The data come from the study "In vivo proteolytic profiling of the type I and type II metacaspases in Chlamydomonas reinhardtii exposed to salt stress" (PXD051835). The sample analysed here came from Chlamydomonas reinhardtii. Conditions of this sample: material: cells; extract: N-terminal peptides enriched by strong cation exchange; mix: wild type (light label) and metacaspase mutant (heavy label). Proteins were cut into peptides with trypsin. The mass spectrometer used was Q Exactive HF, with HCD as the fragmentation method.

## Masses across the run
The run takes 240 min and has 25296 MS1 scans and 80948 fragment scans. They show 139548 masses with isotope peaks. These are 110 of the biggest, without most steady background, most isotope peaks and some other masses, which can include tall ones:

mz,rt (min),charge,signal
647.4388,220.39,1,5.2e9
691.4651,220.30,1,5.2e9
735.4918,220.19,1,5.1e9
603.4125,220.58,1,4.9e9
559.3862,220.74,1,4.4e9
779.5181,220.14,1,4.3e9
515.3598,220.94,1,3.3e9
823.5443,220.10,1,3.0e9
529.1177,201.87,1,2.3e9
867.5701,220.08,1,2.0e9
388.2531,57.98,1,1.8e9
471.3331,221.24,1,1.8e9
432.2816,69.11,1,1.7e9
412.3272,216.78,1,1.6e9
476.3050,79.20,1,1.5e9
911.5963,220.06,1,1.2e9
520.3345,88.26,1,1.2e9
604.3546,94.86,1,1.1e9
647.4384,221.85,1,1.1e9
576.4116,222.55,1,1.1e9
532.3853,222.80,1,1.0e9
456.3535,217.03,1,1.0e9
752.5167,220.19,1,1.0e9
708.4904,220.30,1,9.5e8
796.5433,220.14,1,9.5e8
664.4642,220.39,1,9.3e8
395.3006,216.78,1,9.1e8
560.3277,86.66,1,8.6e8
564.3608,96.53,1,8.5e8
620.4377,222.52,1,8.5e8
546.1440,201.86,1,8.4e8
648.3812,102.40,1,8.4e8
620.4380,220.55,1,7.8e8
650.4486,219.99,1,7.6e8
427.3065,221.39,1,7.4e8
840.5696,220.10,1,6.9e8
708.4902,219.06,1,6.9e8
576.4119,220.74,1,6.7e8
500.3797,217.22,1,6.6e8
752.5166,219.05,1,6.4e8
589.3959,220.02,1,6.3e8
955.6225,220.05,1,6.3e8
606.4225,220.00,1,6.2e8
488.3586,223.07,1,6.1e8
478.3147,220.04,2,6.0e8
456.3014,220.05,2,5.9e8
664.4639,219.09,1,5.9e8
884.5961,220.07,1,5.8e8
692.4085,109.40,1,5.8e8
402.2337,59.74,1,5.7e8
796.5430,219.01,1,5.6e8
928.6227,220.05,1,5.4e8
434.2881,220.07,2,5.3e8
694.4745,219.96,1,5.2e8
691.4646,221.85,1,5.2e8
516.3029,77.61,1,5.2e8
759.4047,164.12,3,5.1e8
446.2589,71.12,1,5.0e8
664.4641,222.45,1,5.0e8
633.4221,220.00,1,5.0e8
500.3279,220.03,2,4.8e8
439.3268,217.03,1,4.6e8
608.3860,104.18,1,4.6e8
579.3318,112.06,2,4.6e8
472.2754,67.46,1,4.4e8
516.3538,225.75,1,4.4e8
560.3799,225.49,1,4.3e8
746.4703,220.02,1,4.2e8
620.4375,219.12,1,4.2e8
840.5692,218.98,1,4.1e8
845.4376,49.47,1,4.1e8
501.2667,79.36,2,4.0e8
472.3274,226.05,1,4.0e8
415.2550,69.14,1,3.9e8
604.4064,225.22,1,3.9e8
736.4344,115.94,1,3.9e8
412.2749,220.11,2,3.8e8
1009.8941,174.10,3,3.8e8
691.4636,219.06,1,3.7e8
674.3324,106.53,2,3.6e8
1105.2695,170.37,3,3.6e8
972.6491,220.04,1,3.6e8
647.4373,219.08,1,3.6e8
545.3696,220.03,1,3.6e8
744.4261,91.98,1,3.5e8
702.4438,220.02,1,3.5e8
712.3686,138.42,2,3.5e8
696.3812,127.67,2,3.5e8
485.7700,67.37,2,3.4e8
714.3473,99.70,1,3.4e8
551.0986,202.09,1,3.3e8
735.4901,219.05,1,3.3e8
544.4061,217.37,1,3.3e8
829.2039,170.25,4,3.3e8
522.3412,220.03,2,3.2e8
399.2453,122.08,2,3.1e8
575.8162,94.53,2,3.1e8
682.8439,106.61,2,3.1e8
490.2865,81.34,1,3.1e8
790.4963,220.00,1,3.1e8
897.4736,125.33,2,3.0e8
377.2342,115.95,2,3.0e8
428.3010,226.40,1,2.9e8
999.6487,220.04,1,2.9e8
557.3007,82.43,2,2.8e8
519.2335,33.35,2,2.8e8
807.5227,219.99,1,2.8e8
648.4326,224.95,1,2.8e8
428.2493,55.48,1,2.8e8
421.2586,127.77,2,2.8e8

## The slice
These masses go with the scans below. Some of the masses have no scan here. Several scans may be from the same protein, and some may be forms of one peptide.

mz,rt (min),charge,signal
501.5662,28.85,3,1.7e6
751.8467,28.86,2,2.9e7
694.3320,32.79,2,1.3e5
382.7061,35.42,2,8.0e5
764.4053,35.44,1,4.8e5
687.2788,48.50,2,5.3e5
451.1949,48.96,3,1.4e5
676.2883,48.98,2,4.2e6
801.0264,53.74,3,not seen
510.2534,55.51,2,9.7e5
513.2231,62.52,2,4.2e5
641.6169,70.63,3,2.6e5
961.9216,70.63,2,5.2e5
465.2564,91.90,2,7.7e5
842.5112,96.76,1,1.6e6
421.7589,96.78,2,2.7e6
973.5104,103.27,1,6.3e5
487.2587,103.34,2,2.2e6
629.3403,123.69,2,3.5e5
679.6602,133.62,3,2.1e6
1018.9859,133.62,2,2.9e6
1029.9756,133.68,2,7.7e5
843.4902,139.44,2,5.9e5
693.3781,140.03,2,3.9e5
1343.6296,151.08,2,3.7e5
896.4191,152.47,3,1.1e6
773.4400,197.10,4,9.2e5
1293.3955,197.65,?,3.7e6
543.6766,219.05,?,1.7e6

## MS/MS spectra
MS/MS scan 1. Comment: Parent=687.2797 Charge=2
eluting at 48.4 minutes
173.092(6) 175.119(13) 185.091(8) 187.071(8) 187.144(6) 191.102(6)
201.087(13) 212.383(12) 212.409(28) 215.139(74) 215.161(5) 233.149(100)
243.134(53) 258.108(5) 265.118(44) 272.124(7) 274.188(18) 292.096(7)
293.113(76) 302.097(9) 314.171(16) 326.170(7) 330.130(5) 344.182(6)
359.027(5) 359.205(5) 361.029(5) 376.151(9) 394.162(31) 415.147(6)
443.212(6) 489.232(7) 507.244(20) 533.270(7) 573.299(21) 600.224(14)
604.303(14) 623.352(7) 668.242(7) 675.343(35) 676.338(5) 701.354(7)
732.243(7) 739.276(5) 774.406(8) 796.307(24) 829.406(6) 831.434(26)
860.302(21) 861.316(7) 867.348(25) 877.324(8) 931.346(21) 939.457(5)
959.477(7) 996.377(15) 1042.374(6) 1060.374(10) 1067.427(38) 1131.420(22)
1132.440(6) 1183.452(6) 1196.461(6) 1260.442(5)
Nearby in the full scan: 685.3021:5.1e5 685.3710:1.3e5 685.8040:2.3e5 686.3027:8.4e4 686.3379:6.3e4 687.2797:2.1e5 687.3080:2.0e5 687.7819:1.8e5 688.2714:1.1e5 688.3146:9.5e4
Peak labels: 215.14: a2 | 243.13: b2 | 1067.43: y12-CH4SO | 867.35: y10-CH4SO | 796.31: y9-CH4SO | 1131.42: y12 | 931.35: y10 | 860.30: y9 | 314.17: b3 | 1060.37: y11 | 272.12: int(AEA) | 732.24: y7 | 1196.46: y13-CH4SO | 1042.37: y11-H2O | 173.09: y2-H2O | 443.21: b4 | 191.10: y2 | 1183.45: b12 | 258.11: int(EAG) | 330.13: int(EAE)
Sequences that fit:
1) LEAEAGAGEAM[Oxidation]DTA + a sodium ion in place of a proton (+21.982 Da) (site open) (confidence 90%)
Source protein: TATA-binding protein interacting (TIP20) domain-containing protein (CHLRE_03g177053v5, A0A2K3DXH4)

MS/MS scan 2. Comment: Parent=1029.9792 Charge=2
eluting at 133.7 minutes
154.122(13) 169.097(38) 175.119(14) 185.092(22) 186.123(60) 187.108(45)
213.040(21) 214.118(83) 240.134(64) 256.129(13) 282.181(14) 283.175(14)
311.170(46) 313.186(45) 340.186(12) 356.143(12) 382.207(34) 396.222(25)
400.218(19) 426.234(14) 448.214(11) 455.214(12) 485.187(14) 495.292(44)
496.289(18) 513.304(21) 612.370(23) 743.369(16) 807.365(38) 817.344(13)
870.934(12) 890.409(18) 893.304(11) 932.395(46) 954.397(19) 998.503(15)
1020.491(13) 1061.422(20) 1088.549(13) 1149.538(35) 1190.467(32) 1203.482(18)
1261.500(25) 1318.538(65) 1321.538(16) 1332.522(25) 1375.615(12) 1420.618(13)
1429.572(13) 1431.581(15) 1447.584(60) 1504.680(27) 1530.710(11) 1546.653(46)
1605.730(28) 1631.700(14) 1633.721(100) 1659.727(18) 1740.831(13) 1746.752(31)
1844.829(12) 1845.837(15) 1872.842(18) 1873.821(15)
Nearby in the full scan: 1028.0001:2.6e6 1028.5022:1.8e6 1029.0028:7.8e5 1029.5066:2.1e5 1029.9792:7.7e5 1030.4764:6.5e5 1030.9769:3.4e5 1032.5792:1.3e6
Peak labels: 1633.72: b15 | 214.12: b2 | 1318.54: y13 | 240.13: y3-H2O | 1447.58: y14 | 186.12: a2 | 1546.65: y15 | 311.17: y4-H2O | 932.40: y9 | 313.19: b3 | 187.11: y2 | 495.29: b5-H2O | 169.10: y2-H2O | 382.21: b4-H2O | 1190.47: y11 | 1746.75: y17 | 1605.73: a15 | 1504.68: b14 | 1261.50: y12 | 612.37: b6 | 513.30: b5 | 1061.42: y10 | 400.22: b4 | 1872.84: b18 | 1659.73: y16 | 1845.84: y18 | 998.50: b10 | 426.23: y5 | 817.34: y8-H2O | 1429.57: y14-H2O | 356.14: int(EEP) | 1375.62: b13
Sequences that fit:
1) NVVSLVEGAEEPEEEPAAAP with a sodium ion in place of a proton (+21.982 Da) (unlocalised) (confidence 90%)
Source protein: Uncharacterized protein (CHLRE_03g201750v5, A0A2K3DZC1)

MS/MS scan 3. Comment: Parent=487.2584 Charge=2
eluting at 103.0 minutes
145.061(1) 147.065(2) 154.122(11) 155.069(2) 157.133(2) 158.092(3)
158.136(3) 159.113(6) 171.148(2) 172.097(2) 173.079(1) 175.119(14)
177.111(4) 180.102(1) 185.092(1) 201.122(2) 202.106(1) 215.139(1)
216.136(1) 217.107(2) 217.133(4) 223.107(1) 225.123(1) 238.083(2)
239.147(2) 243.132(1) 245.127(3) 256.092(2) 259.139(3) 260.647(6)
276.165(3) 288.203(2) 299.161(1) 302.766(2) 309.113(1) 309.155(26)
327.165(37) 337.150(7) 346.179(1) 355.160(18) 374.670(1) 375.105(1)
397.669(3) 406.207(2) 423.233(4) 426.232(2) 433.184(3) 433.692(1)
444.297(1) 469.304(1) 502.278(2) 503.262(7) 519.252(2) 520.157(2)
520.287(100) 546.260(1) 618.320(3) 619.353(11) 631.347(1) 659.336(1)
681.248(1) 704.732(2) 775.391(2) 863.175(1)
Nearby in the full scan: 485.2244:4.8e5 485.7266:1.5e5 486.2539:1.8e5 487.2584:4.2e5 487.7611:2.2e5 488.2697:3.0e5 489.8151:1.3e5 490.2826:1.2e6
Peak labels: 520.29: y4 | 327.17: a4 | 355.16: b4 | 175.12: y1 | 619.35: y5 | 337.15: b4-H2O | 503.26: y4-NH3 | 260.65: y4²⁺ | 423.23: y3 | 217.13: int(PF-CO) | 259.14: y2-NH3 | 245.13: int(PF) | 158.09: y1-NH3 | 276.17: y2 | 502.28: y4-H2O | 406.21: y3-NH3 | 256.09: b3 | 238.08: b3-H2O | 145.06: int(GS)
Sequences that fit:
1) [Gln->pyro-Glu]-QGSVVPFTR (confidence 99%)
Source protein: TauD/TfdA-like domain-containing protein (CHLRE_13g569400v5, A8HS86)

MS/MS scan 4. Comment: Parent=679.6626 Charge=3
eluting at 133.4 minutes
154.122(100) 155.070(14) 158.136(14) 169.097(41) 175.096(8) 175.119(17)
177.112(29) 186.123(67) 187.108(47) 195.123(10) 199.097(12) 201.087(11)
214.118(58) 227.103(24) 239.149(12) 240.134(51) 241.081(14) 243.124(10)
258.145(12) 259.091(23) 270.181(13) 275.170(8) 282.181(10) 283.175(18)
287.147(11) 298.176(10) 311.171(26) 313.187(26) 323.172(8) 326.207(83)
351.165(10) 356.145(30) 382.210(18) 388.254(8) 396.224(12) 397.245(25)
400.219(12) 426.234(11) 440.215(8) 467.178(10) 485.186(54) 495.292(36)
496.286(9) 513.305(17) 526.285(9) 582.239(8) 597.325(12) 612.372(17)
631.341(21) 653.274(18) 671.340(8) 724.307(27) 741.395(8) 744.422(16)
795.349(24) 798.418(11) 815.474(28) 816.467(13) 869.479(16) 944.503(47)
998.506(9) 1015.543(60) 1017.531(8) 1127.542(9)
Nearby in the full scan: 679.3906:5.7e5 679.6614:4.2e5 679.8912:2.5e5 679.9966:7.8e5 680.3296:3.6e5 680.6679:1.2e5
Relative to scan 2, the neutral mass is about 21.98 Da lighter. Shared peaks include scan 2's b2, b3, b4, b5, b6, b10, y2 and y5.
Peak labels: 186.12: a2 | 214.12: b2 | 485.19: int(EEPE) | 240.13: y3-H2O | 187.11: y2 | 169.10: y2-H2O | 495.29: b5-H2O | 356.15: int(EEP) | 313.19: b3 | 311.17: y4-H2O | 795.35: y8-H2O | 382.21: b4-H2O | 653.27: int(PEEEPA) | 612.37: b6 | 513.31: b5 | 869.48: b9 | 258.15: y3 | 400.22: b4 | 426.23: y5 | 998.51: b10 | 582.24: int(PEEEP)
Sequences that fit:
1) NVVSLVEGAEEPEEEPAAAP (confidence 99%)
Source protein: Uncharacterized protein (CHLRE_03g201750v5, A0A2K3DZC1)

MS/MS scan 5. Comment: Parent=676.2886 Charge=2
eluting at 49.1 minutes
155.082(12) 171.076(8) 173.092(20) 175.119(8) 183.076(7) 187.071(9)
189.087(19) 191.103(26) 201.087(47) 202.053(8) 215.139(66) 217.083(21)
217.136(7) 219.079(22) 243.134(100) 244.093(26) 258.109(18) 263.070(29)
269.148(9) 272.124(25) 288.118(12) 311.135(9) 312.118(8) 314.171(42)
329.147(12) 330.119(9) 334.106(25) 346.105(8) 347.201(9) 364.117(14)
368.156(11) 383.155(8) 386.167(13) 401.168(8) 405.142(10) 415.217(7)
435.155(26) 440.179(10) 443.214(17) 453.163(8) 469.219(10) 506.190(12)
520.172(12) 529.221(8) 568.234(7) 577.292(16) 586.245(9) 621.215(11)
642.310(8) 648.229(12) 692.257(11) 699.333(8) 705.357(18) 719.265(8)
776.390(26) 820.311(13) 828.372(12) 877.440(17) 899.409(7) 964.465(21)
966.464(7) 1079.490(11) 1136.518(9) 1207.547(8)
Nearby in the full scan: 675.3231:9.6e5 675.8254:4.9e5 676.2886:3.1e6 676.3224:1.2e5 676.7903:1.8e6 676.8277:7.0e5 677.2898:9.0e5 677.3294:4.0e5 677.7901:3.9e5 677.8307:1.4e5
Compared with scan 1, the neutral mass is about 21.98 Da lighter. The peaks in common include scan 1's b2, b3, b4 and y2.
Peak labels: 243.13: b2 | 215.14: a2 | 314.17: b3 | 435.16: y4-H2O | 191.10: y2 | 272.12: int(AEA) | 334.11: int(AM[Oxidation]D) | 173.09: y2-H2O | 258.11: int(EAG) | 443.21: b4 | 364.12: int(M[Oxidation]DT) | 820.31: y9-H2O | 329.15: int(AEAG) | 288.12: y3-H2O | 828.37: b9 | 506.19: y5-H2O | 692.26: y7-H2O | 405.14: int(GEAM[Oxidation]) | 401.17: int(EAEA) | 642.31: b7 | 699.33: b8 | 453.16: y4 | 346.11: int(M[Oxidation]DT-H2O) | 899.41: b10 | 415.22: a4
Sequences that fit:
1) LEAEAGAGEAM[Oxidation]DTA (confidence 99%)
Source protein: TATA-binding protein interacting (TIP20) domain-containing protein (CHLRE_03g177053v5, A0A2K3DXH4)

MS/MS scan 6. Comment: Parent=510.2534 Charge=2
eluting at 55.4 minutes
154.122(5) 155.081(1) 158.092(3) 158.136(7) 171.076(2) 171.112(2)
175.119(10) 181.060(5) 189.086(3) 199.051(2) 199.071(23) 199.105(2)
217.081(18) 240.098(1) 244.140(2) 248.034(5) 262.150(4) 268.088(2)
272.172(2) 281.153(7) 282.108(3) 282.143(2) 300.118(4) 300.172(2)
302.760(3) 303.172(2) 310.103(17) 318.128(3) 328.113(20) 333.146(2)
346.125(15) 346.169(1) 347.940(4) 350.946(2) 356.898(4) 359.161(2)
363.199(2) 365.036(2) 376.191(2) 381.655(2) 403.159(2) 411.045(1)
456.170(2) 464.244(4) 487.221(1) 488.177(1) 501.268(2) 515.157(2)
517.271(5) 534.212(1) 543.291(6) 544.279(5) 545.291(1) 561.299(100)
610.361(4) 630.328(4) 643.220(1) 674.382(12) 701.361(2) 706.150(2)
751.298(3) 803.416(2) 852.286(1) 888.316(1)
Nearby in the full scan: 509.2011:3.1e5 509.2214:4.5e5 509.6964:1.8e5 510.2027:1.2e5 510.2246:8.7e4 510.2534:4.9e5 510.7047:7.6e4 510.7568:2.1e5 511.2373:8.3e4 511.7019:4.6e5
Peak labels: 561.30: y5 | 199.07: b2-H2O | 328.11: b3-H2O | 217.08: b2 | 346.13: b3 | 674.38: y6 | 175.12: y1 | 281.15: y5²⁺ | 543.29: y5-H2O | 262.15: y2 | 464.24: y4 | 318.13: a3 | 189.09: a2 | 158.09: y1-NH3 | 363.20: y3 | 199.11: int(PT) | 244.14: y2-H2O | 171.11: int(PT-CO) | 346.17: y3-NH3
Sequences that fit:
1) [Acetyl]-SSEIPTTSR (confidence 99%)
Source protein: TauD/TfdA-like domain-containing protein (CHLRE_13g569400v5, A8HS86)

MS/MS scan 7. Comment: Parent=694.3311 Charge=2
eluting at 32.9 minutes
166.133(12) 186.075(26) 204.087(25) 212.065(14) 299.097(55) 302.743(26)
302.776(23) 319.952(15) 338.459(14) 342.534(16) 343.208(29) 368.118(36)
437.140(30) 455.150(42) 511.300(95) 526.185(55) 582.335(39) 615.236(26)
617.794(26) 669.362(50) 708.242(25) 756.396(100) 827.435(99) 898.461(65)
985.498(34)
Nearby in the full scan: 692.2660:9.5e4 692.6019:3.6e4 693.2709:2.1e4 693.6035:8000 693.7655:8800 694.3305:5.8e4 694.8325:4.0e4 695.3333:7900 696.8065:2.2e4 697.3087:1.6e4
Peak labels: 756.40: y8 | 827.44: y9 | 511.30: y5 | 898.46: y10 | 299.10: b4-NH3 | 669.36: y7 | 582.34: y6 | 985.50: y11 | 343.21: y3 | 615.24: b8-NH3 | 212.07: b3-NH3
Sequences that fit:
1) GNGSSSAASSAPAPAR (confidence 99%)
Source protein: Uncharacterized protein (CHLRE_10g436550v5, A0A2K3DA85)

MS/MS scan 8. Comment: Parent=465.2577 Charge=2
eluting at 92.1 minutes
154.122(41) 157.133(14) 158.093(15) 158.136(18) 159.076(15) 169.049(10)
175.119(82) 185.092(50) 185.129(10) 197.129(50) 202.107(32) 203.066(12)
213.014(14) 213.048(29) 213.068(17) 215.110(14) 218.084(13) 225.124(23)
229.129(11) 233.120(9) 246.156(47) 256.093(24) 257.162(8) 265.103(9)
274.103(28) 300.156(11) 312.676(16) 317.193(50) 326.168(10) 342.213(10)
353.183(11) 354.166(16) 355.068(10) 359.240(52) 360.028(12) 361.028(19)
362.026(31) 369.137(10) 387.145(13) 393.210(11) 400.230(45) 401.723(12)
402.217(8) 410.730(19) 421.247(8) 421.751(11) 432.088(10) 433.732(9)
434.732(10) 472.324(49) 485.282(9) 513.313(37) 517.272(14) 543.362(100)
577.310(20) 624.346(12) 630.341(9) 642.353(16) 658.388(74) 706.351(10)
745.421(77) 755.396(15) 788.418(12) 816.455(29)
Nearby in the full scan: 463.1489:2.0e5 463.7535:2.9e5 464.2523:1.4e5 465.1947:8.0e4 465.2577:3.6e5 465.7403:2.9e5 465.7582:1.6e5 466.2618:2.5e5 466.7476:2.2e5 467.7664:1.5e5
Peak labels: 543.36: y5 | 175.12: y1 | 745.42: y7 | 658.39: y6 | 359.24: y3 | 185.09: b2 | 472.32: y4 | 246.16: y2 | 816.46: y8 | 274.10: int(ASD) | 256.09: int(ASD-H2O) | 755.40: b8 | 159.08: int(AS) | 158.09: y1-NH3 | 157.13: int(AL-CO) | 203.07: int(SD) | 229.13: y2-NH3 | 300.16: int(DAL) | 185.13: int(AL) | 369.14: b4-H2O | 342.21: y3-NH3
Sequences that fit:
1) [Acetyl]-AASDALLAR (confidence 99%)
Source protein: Uncharacterized protein (CHLRE_08g362300v5, A0A2K3DGK6)

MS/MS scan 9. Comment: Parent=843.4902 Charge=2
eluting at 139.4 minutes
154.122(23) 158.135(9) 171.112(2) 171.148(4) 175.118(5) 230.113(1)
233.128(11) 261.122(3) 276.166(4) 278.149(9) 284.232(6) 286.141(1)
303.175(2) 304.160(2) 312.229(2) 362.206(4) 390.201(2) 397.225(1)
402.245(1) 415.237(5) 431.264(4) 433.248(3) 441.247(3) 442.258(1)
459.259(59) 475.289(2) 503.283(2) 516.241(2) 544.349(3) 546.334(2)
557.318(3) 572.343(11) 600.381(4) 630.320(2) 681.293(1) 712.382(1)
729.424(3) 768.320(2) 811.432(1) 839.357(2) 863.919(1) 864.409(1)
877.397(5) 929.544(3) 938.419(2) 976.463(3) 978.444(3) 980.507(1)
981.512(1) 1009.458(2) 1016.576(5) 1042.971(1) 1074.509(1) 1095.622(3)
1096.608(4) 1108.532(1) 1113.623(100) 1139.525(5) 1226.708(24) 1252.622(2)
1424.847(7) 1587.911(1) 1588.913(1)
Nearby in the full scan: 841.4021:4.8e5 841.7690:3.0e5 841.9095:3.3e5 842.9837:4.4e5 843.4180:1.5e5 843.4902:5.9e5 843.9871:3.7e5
Peak labels: 572.34: y6 | 175.12: y1 | 1096.61: b11-H2O | 442.26: b5
Sequences that fit:
1) LAGSIKHHGGRAAAALR (confidence 50%)

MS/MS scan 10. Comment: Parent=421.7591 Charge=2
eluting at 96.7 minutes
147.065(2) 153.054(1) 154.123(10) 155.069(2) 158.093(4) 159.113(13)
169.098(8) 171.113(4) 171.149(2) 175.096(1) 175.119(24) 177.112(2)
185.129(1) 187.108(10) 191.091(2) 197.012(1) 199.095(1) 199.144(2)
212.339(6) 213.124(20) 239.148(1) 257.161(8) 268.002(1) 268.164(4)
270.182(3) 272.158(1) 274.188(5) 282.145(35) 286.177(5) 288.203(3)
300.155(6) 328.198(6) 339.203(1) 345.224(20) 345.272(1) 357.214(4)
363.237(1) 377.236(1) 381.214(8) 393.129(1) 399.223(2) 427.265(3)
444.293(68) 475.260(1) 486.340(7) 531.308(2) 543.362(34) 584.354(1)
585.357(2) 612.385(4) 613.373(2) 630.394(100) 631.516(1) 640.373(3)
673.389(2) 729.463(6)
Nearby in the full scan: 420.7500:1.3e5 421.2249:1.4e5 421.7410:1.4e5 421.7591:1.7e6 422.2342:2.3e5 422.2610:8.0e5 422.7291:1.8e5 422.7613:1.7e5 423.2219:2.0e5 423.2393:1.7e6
Peak labels: 630.39: y6 | 444.29: y4 | 282.15: b3-H2O | 543.36: y5 | 175.12: y1 | 345.22: y3 | 213.12: b2 | 159.11: int(VS-CO) | 187.11: int(VS) | 381.21: b4-H2O | 257.16: y2-NH3 | 169.10: int(VS-H2O) | 300.16: b3 | 328.20: y3-NH3 | 729.46: y7 | 274.19: y2 | 286.18: int(VSV) | 171.11: int(VA) | 357.21: int(SVVA) | 268.16: int(VSV-H2O) | 612.39: y6-H2O | 158.09: y1-NH3 | 427.27: y4-NH3 | 270.18: int(VVA) | 171.15: int(VV-CO) | 613.37: y6-NH3 | 199.14: int(VV) | 399.22: b4 | 185.13: a2 | 272.16: a3
Sequences that fit:
1) [Acetyl]-AVSVVAVR (confidence 99%)
Source protein: Uncharacterized protein (CHLRE_08g376350v5, A8IZD4)

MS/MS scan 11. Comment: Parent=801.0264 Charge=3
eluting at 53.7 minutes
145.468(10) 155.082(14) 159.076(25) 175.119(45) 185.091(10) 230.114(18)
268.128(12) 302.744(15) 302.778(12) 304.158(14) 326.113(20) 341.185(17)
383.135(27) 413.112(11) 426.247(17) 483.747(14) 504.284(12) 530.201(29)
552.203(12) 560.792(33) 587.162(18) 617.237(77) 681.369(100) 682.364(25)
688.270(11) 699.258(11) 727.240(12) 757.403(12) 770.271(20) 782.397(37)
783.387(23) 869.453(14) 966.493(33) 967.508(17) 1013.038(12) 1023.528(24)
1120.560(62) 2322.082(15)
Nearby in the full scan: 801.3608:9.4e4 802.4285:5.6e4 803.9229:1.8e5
Peak labels: 681.37: y7 | 1120.56: y12 | 175.12: y1 | 966.49: y10 | 560.79: y12²⁺ | 159.08: b2 | 1023.53: y11 | 230.11: b3 | 426.25: y4 | 341.19: y7²⁺ | 155.08: int(PG) | 483.75: y10²⁺ | 869.45: y9 | 185.09: int(SP)
Sequences that fit:
1) SAASGDATDSESNSPGPSTPSAPGPR as its M+1 isotope (confidence 85%)
Source protein: N-acetyltransferase domain-containing protein (CHLRE_06g269100v5, A0A2K3DN74)

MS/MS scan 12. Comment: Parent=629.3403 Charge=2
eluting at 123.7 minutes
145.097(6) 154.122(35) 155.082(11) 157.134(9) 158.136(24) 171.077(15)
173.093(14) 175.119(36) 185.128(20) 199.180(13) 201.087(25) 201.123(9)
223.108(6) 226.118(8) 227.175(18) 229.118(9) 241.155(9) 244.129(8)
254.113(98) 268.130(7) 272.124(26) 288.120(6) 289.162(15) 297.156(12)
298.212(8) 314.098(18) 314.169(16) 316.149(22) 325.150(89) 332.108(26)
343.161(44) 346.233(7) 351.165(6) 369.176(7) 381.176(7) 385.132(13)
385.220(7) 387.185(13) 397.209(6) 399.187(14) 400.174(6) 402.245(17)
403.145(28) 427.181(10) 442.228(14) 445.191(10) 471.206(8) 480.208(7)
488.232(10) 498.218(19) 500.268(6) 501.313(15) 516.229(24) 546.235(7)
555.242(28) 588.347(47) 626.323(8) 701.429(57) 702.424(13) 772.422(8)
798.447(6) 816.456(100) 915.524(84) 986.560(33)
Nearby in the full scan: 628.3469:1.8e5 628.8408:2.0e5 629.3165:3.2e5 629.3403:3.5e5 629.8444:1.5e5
Peak labels: 816.46: y7 | 254.11: b3-H2O | 325.15: b4-H2O | 915.52: y8 | 701.43: y6 | 588.35: y5 | 343.16: b4 | 175.12: y1 | 986.56: y9 | 272.12: b3 | 316.15: int(DLS) | 402.25: y3 | 171.08: b2 | 501.31: y4 | 289.16: y2 | 442.23: b5 | 173.09: int(AT) | 387.19: int(TAVD) | 155.08: int(AT-H2O) | 229.12: int(DL) | 201.12: int(LS) | 244.13: a3 | 385.22: y3-NH3 | 798.45: y7-H2O | 145.10: int(AT-CO)
Sequences that fit:
1) [Acetyl]-GATAVDLSVINR (confidence 99%)
Source protein: Conserved oligomeric Golgi complex subunit 4 (CHLRE_06g287250v5, A0A2K3DQ69)

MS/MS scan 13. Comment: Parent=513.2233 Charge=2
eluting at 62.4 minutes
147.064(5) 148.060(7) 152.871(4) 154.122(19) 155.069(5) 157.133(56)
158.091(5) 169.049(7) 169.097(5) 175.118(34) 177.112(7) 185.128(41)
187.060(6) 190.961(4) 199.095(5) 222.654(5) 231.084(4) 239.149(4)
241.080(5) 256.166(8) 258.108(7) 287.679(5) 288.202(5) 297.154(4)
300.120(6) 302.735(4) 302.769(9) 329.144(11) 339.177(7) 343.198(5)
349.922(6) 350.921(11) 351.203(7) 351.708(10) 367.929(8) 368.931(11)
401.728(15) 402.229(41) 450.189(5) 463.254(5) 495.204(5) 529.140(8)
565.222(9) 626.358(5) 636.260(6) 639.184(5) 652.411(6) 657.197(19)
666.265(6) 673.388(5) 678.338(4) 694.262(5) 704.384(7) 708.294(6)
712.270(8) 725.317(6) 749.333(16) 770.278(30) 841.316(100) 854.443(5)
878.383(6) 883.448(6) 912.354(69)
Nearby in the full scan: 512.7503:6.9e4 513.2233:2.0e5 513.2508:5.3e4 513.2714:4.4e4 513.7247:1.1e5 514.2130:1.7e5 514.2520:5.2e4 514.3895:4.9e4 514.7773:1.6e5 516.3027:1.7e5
Peak labels: 841.32: y7 | 912.35: y8 | 157.13: a2 | 185.13: b2 | 770.28: y6 | 657.20: y5 | 256.17: b3 | 529.14: y4 | 148.06: y1 | 878.38: b8 | 639.18: y5-H2O
Sequences that fit:
1) LAALQDDEE with a sodium ion in place of a proton (+21.982 Da); the site is not settled (confidence 90%)
Source protein: Large ribosomal subunit protein uL18 C-terminal eukaryotes domain-containing protein (CHLRE_14g621450v5, A8HP55)

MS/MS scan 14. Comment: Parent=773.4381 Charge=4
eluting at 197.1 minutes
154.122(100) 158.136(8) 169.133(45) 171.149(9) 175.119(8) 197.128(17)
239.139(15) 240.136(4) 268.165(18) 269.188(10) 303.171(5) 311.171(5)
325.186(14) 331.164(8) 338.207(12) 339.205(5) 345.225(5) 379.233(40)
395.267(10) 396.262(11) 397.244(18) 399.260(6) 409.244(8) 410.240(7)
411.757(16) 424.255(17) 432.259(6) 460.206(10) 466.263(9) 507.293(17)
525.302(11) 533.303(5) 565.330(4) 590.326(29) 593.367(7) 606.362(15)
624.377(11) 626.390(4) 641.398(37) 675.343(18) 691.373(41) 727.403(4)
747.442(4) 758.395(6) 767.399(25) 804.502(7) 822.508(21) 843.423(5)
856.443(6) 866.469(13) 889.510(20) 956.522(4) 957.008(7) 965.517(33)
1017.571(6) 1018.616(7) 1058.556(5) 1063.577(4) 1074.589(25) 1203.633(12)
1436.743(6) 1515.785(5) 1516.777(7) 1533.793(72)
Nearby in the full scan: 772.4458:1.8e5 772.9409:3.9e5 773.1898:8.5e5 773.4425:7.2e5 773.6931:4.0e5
Peak labels: no assignments
Sequences that fit: unidentified

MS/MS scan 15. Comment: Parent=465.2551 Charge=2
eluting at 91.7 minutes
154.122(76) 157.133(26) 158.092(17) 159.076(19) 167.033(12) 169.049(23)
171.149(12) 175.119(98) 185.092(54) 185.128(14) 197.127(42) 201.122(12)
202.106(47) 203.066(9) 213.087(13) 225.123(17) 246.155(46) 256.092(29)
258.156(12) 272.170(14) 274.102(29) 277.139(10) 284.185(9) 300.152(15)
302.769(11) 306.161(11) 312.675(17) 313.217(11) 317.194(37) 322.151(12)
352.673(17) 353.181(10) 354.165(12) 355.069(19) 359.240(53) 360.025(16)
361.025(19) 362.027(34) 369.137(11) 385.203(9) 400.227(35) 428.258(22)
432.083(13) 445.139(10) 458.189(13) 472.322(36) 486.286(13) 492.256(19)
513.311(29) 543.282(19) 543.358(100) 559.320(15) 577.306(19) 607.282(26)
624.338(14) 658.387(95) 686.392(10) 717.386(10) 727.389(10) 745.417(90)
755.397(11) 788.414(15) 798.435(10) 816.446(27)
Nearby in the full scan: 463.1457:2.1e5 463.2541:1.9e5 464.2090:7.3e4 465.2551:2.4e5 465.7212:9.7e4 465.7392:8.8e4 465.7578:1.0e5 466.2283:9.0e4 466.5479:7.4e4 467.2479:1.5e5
The same precursor as scan 8 and at about the same time. The peaks in common include scan 8's b8, y1, y2, y3, y4, y5, y6 and y7.
Peak labels: 543.36: y5 | 175.12: y1 | 658.39: y6 | 745.42: y7 | 185.09: b2 | 359.24: y3 | 246.16: y2 | 472.32: y4 | 256.09: int(ASD-H2O) | 274.10: int(ASD) | 157.13: int(AL-CO) | 159.08: int(AS) | 158.09: y1-NH3 | 185.13: int(AL) | 458.19: b5 | 369.14: b4-H2O | 755.40: b8 | 203.07: int(SD)
Sequences that fit:
1) [Acetyl]-AASDALLAR (confidence 99%)
Source protein: Uncharacterized protein (CHLRE_08g362300v5, A0A2K3DGK6)

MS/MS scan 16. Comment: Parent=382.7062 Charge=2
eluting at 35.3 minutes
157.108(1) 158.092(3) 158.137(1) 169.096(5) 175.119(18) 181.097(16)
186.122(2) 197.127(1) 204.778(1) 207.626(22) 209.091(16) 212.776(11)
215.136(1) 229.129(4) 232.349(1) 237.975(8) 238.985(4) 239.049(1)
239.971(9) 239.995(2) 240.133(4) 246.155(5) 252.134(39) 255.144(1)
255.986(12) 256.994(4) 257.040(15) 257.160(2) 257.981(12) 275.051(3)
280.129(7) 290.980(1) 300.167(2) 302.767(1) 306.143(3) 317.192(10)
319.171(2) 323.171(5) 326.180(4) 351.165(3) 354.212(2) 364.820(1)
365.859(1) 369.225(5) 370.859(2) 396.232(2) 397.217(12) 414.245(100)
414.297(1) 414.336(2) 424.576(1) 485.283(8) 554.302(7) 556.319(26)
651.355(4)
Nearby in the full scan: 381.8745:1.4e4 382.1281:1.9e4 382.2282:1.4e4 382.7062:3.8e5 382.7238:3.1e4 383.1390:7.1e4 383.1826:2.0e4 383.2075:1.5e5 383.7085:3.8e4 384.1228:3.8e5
Peak labels: 414.25: y4 | 252.13: a3 | 556.32: y6 | 207.63: y4²⁺ | 175.12: y1 | 209.09: b2 | 181.10: a2 | 397.22: y4-NH3 | 317.19: y3 | 485.28: y5 | 280.13: b3 | 323.17: a4 | 169.10: int(PA) | 246.16: y2 | 240.13: int(PAA) | 229.13: y2-NH3 | 158.09: y1-NH3 | 351.17: b4 | 396.23: y4-H2O | 300.17: y3-NH3 | 157.11: y1-H2O
Sequences that fit:
1) [Gln->pyro-Glu]-QPAAPAAR (confidence 99%)
Source protein: Peroxin-3 (CHLRE_14g618450v5, A0A2K3CXS4)

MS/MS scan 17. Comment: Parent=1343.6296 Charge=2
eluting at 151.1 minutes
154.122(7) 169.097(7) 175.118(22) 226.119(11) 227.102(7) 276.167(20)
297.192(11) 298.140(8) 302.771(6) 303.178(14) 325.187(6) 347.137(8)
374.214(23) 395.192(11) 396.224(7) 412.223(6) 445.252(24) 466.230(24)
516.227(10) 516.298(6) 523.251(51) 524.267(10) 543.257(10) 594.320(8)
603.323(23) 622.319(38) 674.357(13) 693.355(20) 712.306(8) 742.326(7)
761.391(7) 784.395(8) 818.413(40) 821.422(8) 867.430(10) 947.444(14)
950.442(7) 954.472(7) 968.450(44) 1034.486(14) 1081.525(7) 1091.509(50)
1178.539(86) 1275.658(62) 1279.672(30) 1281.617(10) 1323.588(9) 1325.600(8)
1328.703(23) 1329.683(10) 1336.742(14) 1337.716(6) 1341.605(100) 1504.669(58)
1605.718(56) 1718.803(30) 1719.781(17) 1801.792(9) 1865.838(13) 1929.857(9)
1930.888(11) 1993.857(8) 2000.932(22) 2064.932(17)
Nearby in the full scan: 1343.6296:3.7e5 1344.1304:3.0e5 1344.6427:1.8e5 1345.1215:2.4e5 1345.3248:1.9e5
Peak labels: 1341.61: y14 | 1178.54: y13 | 1504.67: y15 | 1605.72: y16 | 523.25: b6 | 1091.51: y12 | 968.45: b10 | 818.41: y9 | 622.32: b7 | 1718.80: y17 | 466.23: b5 | 445.25: y4 | 603.32: y6 | 374.21: y3 | 2000.93: y20-CH4SO | 175.12: y1 | 693.36: b8 | 2064.93: y20 | 1034.49: y11 | 947.44: y10 | 303.18: y2 | 1865.84: y18 | 674.36: y7 | 226.12: int(PAG) | 395.19: b4 | 1323.59: y14-H2O | 594.32: a7 | 298.14: b3 | 347.14: int(AQM[Oxidation]) | 821.42: b9 | 761.39: y8 | 169.10: int(PA) | 950.44: b10-H2O | 1081.53: b11 | 396.22: int(PAGVA) | 325.19: int(PAGV)
Sequences that fit:
1) [Gln->pyro-Glu]-QVSPAGVAQM[Oxidation]LTYYSGSEGSASAAAQR (confidence 99%)
Source protein: AAA+ ATPase domain-containing protein (CHLRE_13g603225v5, A0A2K3D1A4)

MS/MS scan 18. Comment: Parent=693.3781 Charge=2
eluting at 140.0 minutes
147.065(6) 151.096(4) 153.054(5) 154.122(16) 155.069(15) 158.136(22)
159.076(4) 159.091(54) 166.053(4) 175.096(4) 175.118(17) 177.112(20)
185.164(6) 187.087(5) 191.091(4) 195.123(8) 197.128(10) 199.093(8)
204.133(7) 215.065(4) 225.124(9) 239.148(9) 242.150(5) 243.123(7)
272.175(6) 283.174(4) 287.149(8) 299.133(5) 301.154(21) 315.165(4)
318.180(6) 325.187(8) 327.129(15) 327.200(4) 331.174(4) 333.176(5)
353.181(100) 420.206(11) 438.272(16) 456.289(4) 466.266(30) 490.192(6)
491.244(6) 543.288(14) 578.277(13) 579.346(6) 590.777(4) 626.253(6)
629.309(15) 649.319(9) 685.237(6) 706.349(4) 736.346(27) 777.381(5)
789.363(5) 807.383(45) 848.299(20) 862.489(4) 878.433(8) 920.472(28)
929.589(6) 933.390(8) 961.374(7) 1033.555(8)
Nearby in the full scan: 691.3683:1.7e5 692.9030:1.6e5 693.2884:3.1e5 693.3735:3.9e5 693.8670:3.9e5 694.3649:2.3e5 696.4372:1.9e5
Peak labels: 353.18: b3 | 807.38: y9 | 466.27: b4 | 920.47: y10 | 736.35: y8 | 438.27: a4 | 578.28: y6 | 420.21: y4 | 197.13: a2 | 225.12: b2 | 649.32: y7 | 1033.56: y11 | 325.19: a3 | 204.13: y2 | 579.35: b5 | 491.24: y5 | 789.36: y9-H2O | 333.18: y3 | 242.15: int(LQ) | 315.17: y3-H2O | 159.08: int(AS)
Sequences that fit:
1) [Gln->pyro-Glu]-QLQILASASASEGK (confidence 90%)
Source protein: LciD (CHLRE_04g222800v5, Q0Z9B8)

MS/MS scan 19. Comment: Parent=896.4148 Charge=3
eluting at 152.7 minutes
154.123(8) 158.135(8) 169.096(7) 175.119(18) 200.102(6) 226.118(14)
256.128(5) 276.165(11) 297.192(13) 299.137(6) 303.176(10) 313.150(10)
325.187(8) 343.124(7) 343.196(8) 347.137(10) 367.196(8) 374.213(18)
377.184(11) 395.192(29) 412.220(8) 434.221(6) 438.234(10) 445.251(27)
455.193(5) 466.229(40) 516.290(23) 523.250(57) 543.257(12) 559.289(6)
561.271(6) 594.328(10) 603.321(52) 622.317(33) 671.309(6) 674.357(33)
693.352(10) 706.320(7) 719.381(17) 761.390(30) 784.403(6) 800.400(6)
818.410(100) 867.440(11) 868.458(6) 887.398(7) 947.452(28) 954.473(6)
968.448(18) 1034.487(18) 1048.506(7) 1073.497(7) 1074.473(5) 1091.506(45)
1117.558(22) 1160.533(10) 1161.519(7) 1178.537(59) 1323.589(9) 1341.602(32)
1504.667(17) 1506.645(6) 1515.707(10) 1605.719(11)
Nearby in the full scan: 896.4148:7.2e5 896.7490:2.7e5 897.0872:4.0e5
Against scan 17, this peptide measures about 0.98 Da heavier. Recurring here: that scan's y9, y10, y11, y12, y13, y14, y15 and y16.
Peak labels: 818.41: y9 | 1178.54: y13 | 523.25: b6-NH3 | 603.32: y6 | 1091.51: y12 | 466.23: b5-NH3 | 674.36: y7 | 622.32: b7-NH3 | 1341.60: y14 | 761.39: y8 | 395.19: b4-NH3 | 947.45: y10 | 445.25: y4 | 516.29: y5 | 1034.49: y11 | 374.21: y3 | 175.12: y1 | 1504.67: y15 | 226.12: int(PAG) | 1605.72: y16 | 313.15: int(SPAG) | 303.18: y2 | 693.35: b8-NH3 | 1160.53: y13-H2O | 1323.59: y14-H2O | 412.22: b4 | 325.19: int(PAGV) | 169.10: int(PA) | 1161.52: y13-NH3 | 1073.50: y12-H2O | 200.10: int(AQ) | 671.31: y14²⁺ | 800.40: y9-H2O | 256.13: int(SPA) | 1074.47: y12-NH3
Sequences that fit:
1) QVSPAGVAQMLTYYSGSEGSASAAAQR (confidence 90%)
Source protein: AAA+ ATPase domain-containing protein (CHLRE_13g603225v5, A0A2K3D1A4)

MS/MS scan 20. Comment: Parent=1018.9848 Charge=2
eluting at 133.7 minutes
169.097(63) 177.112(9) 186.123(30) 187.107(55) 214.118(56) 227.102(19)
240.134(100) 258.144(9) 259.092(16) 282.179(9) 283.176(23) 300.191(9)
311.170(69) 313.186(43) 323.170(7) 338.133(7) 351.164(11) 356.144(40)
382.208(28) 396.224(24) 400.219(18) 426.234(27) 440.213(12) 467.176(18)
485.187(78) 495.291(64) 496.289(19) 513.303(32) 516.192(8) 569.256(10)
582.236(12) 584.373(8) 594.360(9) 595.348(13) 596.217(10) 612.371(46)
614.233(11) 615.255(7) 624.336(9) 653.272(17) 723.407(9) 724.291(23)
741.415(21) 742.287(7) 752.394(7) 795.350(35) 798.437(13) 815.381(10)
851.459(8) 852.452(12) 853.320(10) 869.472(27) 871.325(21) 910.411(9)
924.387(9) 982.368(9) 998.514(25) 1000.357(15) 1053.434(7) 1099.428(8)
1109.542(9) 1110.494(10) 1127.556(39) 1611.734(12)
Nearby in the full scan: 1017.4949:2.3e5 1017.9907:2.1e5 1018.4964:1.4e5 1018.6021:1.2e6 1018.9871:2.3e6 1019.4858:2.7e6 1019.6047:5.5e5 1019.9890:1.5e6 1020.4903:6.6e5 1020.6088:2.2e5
The same neutral mass as scan 4, at another charge and at about the same time. The peaks in common include that scan's b4, b5, b6, b9, b10, y2, y3 and y5.
Peak labels: 240.13: y3-H2O | 485.19: int(EEPE) | 311.17: y4-H2O | 495.29: b5-H2O | 169.10: y2-H2O | 214.12: b2 | 187.11: y2 | 612.37: b6 | 313.19: b3 | 356.14: int(EEP) | 1127.56: b11 | 795.35: y8-H2O | 513.30: b5 | 186.12: a2 | 382.21: b4-H2O | 869.47: b9 | 426.23: y5 | 998.51: b10 | 741.42: b7 | 227.10: int(EP) | 400.22: b4 | 259.09: int(EE) | 595.35: b6-NH3 | 798.44: b8 | 1611.73: b15 | 582.24: int(PEEEP) | 852.45: b9-NH3 | 594.36: b6-H2O | 282.18: int(VSL-H2O) | 300.19: int(VSL) | 258.14: y3 | 723.41: b7-H2O | 1109.54: b11-H2O | 910.41: y9 | 851.46: b9-H2O | 584.37: a6 | 338.13: int(EEP-H2O)
Sequences that fit:
1) NVVSLVEGAEEPEEEPAAAP (confidence 99%)
Source protein: Uncharacterized protein (CHLRE_03g201750v5, A0A2K3DZC1)

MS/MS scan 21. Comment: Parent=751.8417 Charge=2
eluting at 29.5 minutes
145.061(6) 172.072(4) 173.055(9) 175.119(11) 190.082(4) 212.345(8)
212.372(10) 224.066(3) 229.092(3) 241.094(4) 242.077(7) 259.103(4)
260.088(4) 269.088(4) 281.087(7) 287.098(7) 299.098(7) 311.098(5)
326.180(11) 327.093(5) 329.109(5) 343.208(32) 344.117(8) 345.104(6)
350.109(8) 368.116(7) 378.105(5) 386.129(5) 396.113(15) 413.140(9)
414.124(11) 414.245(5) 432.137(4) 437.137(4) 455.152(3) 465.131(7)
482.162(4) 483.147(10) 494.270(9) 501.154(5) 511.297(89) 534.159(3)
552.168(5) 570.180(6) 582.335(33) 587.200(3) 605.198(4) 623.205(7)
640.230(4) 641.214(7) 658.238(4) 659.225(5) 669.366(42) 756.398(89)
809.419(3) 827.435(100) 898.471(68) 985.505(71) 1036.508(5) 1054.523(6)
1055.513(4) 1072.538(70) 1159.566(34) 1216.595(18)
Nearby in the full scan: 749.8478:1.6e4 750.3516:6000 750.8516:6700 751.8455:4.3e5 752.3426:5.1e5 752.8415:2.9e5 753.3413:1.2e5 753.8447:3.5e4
Relative to scan 7, the neutral mass is about 115.02 Da heavier. Shared peaks include that scan's y3, y5, y6, y7, y8, y9, y10 and y11.
Peak labels: 827.44: y9 | 511.30: y5 | 756.40: y8 | 985.51: y11 | 1072.54: y12 | 898.47: y10 | 669.37: y7 | 1159.57: y13 | 582.34: y6 | 343.21: y3 | 1216.60: y14 | 326.18: y3-NH3 | 414.12: b5-NH3 | 175.12: y1 | 413.14: b5-H2O | 494.27: y5-NH3 | 173.06: int(GN[Deamidated]) | 344.12: b4 | 287.10: b3 | 242.08: int(N[Deamidated]GS-H2O) | 145.06: int(GS) | 1054.52: y12-H2O | 414.25: y4 | 659.23: b8-NH3 | 501.15: b6-NH3 | 327.09: b4-NH3 | 172.07: b2 | 1055.51: y12-NH3 | 259.10: a3 | 269.09: b3-H2O | 260.09: int(N[Deamidated]GS) | 658.24: b8-H2O | 587.20: b7-H2O | 809.42: y9-H2O
Sequences that fit:
1) NGN[Deamidated]GSSSAASSAPAPAR (confidence 85%)
2) N[Deamidated]GNGSSSAASSAPAPAR (confidence 10%)
These differ only in where the modification sits.
Source protein: Uncharacterized protein (CHLRE_10g436550v5, A0A2K3DA85)

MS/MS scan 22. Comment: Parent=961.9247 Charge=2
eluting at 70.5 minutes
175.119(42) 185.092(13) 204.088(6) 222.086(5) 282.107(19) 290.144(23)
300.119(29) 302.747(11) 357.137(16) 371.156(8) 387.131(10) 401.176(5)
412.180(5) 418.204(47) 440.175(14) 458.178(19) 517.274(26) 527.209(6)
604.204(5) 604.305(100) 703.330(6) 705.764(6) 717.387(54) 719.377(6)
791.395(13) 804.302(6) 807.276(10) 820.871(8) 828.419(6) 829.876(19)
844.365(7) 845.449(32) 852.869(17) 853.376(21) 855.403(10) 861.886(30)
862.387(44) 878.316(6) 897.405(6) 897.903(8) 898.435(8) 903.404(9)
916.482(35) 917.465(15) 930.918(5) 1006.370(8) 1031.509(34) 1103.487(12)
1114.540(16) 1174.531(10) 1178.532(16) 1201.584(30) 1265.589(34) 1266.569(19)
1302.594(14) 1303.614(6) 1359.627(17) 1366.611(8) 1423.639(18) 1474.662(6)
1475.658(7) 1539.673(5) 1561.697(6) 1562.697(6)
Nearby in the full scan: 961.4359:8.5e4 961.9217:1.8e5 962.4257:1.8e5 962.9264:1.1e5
Peak labels: 604.31: y5 | 717.39: y6 | 418.20: y3 | 862.39: y16²⁺ iso1 | 175.12: y1 | 916.48: y8 | 1031.51: y9 | 1265.59: y11 | 845.45: y7 | 861.89: y16²⁺ | 1201.58: y11-CH4SO | 300.12: int(PSD) | 517.27: y4 | 290.14: y2 | 853.38: y16-NH3²⁺ | 282.11: int(PSD-H2O) | 1423.64: y13 | 852.87: y16-H2O²⁺ | 357.14: int(PSDG) | 1114.54: y10-CH4SO | 1178.53: y10 | 185.09: int(PS) | 371.16: int(APSD) | 897.90: y17²⁺ iso1 | 1366.61: y12 | 1562.70: y15-CH4SO iso1 | 828.42: y7-NH3 | 703.33: y13-H2O²⁺ | 897.41: y17²⁺ | 1561.70: y15-CH4SO | 401.18: y3-NH3
Sequences that fit:
1) [Acetyl]-SAPSDGTSM[Oxidation]DAQLSVQDR (confidence 99%)
Source protein: CTLH domain-containing protein (CHLRE_08g382515v5, A0A2K3DI48)

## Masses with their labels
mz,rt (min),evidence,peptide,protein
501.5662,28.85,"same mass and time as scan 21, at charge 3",NGN[Deamidated]GSSSAASSAPAPAR (site uncertain),Uncharacterized protein (A0A2K3DA85)
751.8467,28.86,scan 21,NGN[Deamidated]GSSSAASSAPAPAR (site uncertain),Uncharacterized protein (A0A2K3DA85)
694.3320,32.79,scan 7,GNGSSSAASSAPAPAR,Uncharacterized protein (A0A2K3DA85)
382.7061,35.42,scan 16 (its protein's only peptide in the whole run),[Gln->pyro-Glu]-QPAAPAAR,Peroxin-3 (A0A2K3CXS4) (rests on one peptide)
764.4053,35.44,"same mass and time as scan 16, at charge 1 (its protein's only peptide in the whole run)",[Gln->pyro-Glu]-QPAAPAAR,Peroxin-3 (A0A2K3CXS4) (rests on one peptide)
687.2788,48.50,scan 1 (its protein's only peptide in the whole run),LEAEAGAGEAM[Oxidation]DTA with a sodium ion in place of a proton (+21.982 Da) (unlocalised),TATA-binding protein interacting (TIP20) domain-containing protein (A0A2K3DXH4) (rests on one peptide)
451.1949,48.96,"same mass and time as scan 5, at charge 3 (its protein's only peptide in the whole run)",LEAEAGAGEAM[Oxidation]DTA,TATA-binding protein interacting (TIP20) domain-containing protein (A0A2K3DXH4) (rests on one peptide)
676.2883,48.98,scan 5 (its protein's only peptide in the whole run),LEAEAGAGEAM[Oxidation]DTA,TATA-binding protein interacting (TIP20) domain-containing protein (A0A2K3DXH4) (rests on one peptide)
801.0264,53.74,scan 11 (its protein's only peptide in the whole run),SAASGDATDSESNSPGPSTPSAPGPR as its M+1 isotope,N-acetyltransferase domain-containing protein (A0A2K3DN74) (rests on one peptide)
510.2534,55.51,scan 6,[Acetyl]-SSEIPTTSR,TauD/TfdA-like domain-containing protein (A8HS86)
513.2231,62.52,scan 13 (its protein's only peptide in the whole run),LAALQDDEE with a sodium ion in place of a proton (+21.982 Da) (unlocalised),Large ribosomal subunit protein uL18 C-terminal eukaryotes domain-containing protein (A8HP55) (rests on one peptide)
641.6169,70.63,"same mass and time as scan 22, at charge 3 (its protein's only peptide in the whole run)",[Acetyl]-SAPSDGTSM[Oxidation]DAQLSVQDR,CTLH domain-containing protein (A0A2K3DI48) (rests on one peptide)
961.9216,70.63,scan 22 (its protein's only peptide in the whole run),[Acetyl]-SAPSDGTSM[Oxidation]DAQLSVQDR,CTLH domain-containing protein (A0A2K3DI48) (rests on one peptide)
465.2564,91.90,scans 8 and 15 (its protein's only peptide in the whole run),[Acetyl]-AASDALLAR,Uncharacterized protein (A0A2K3DGK6) (rests on one peptide)
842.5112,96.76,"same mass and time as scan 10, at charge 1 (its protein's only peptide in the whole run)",[Acetyl]-AVSVVAVR,Uncharacterized protein (A8IZD4) (rests on one peptide)
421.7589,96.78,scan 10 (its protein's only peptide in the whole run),[Acetyl]-AVSVVAVR,Uncharacterized protein (A8IZD4) (rests on one peptide)
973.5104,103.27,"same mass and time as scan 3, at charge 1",[Gln->pyro-Glu]-QGSVVPFTR,TauD/TfdA-like domain-containing protein (A8HS86)
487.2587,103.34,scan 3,[Gln->pyro-Glu]-QGSVVPFTR,TauD/TfdA-like domain-containing protein (A8HS86)
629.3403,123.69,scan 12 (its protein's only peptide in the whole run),[Acetyl]-GATAVDLSVINR,Conserved oligomeric Golgi complex subunit 4 (A0A2K3DQ69) (rests on one peptide)
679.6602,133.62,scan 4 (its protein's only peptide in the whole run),NVVSLVEGAEEPEEEPAAAP,Uncharacterized protein (A0A2K3DZC1) (rests on one peptide)
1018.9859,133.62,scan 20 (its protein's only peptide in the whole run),NVVSLVEGAEEPEEEPAAAP,Uncharacterized protein (A0A2K3DZC1) (rests on one peptide)
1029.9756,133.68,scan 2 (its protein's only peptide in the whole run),"NVVSLVEGAEEPEEEPAAAP plus a sodium ion in place of a proton (+21.982 Da), site not determined",Uncharacterized protein (A0A2K3DZC1) (rests on one peptide)
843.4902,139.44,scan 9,LAGSIKHHGGRAAAALR (only a guess),-
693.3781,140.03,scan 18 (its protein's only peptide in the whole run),[Gln->pyro-Glu]-QLQILASASASEGK,LciD (Q0Z9B8) (rests on one peptide)
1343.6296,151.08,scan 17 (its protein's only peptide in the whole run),[Gln->pyro-Glu]-QVSPAGVAQM[Oxidation]LTYYSGSEGSASAAAQR,AAA+ ATPase domain-containing protein (A0A2K3D1A4) (rests on one peptide)
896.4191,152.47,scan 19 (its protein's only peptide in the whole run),QVSPAGVAQMLTYYSGSEGSASAAAQR,AAA+ ATPase domain-containing protein (A0A2K3D1A4) (rests on one peptide)
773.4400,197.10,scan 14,not assigned,-
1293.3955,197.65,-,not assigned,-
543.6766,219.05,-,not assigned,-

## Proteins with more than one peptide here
- Scans 3 and 6: 2 peptides of TauD/TfdA-like domain-containing protein (CHLRE_13g569400v5, A8HS86). These scans cover residues 2-19 of its 362 residues.
- Scans 7 and 21: 2 peptides of Uncharacterized protein (CHLRE_10g436550v5, A0A2K3DA85). These scans cover residues 72-88 of its 317 residues.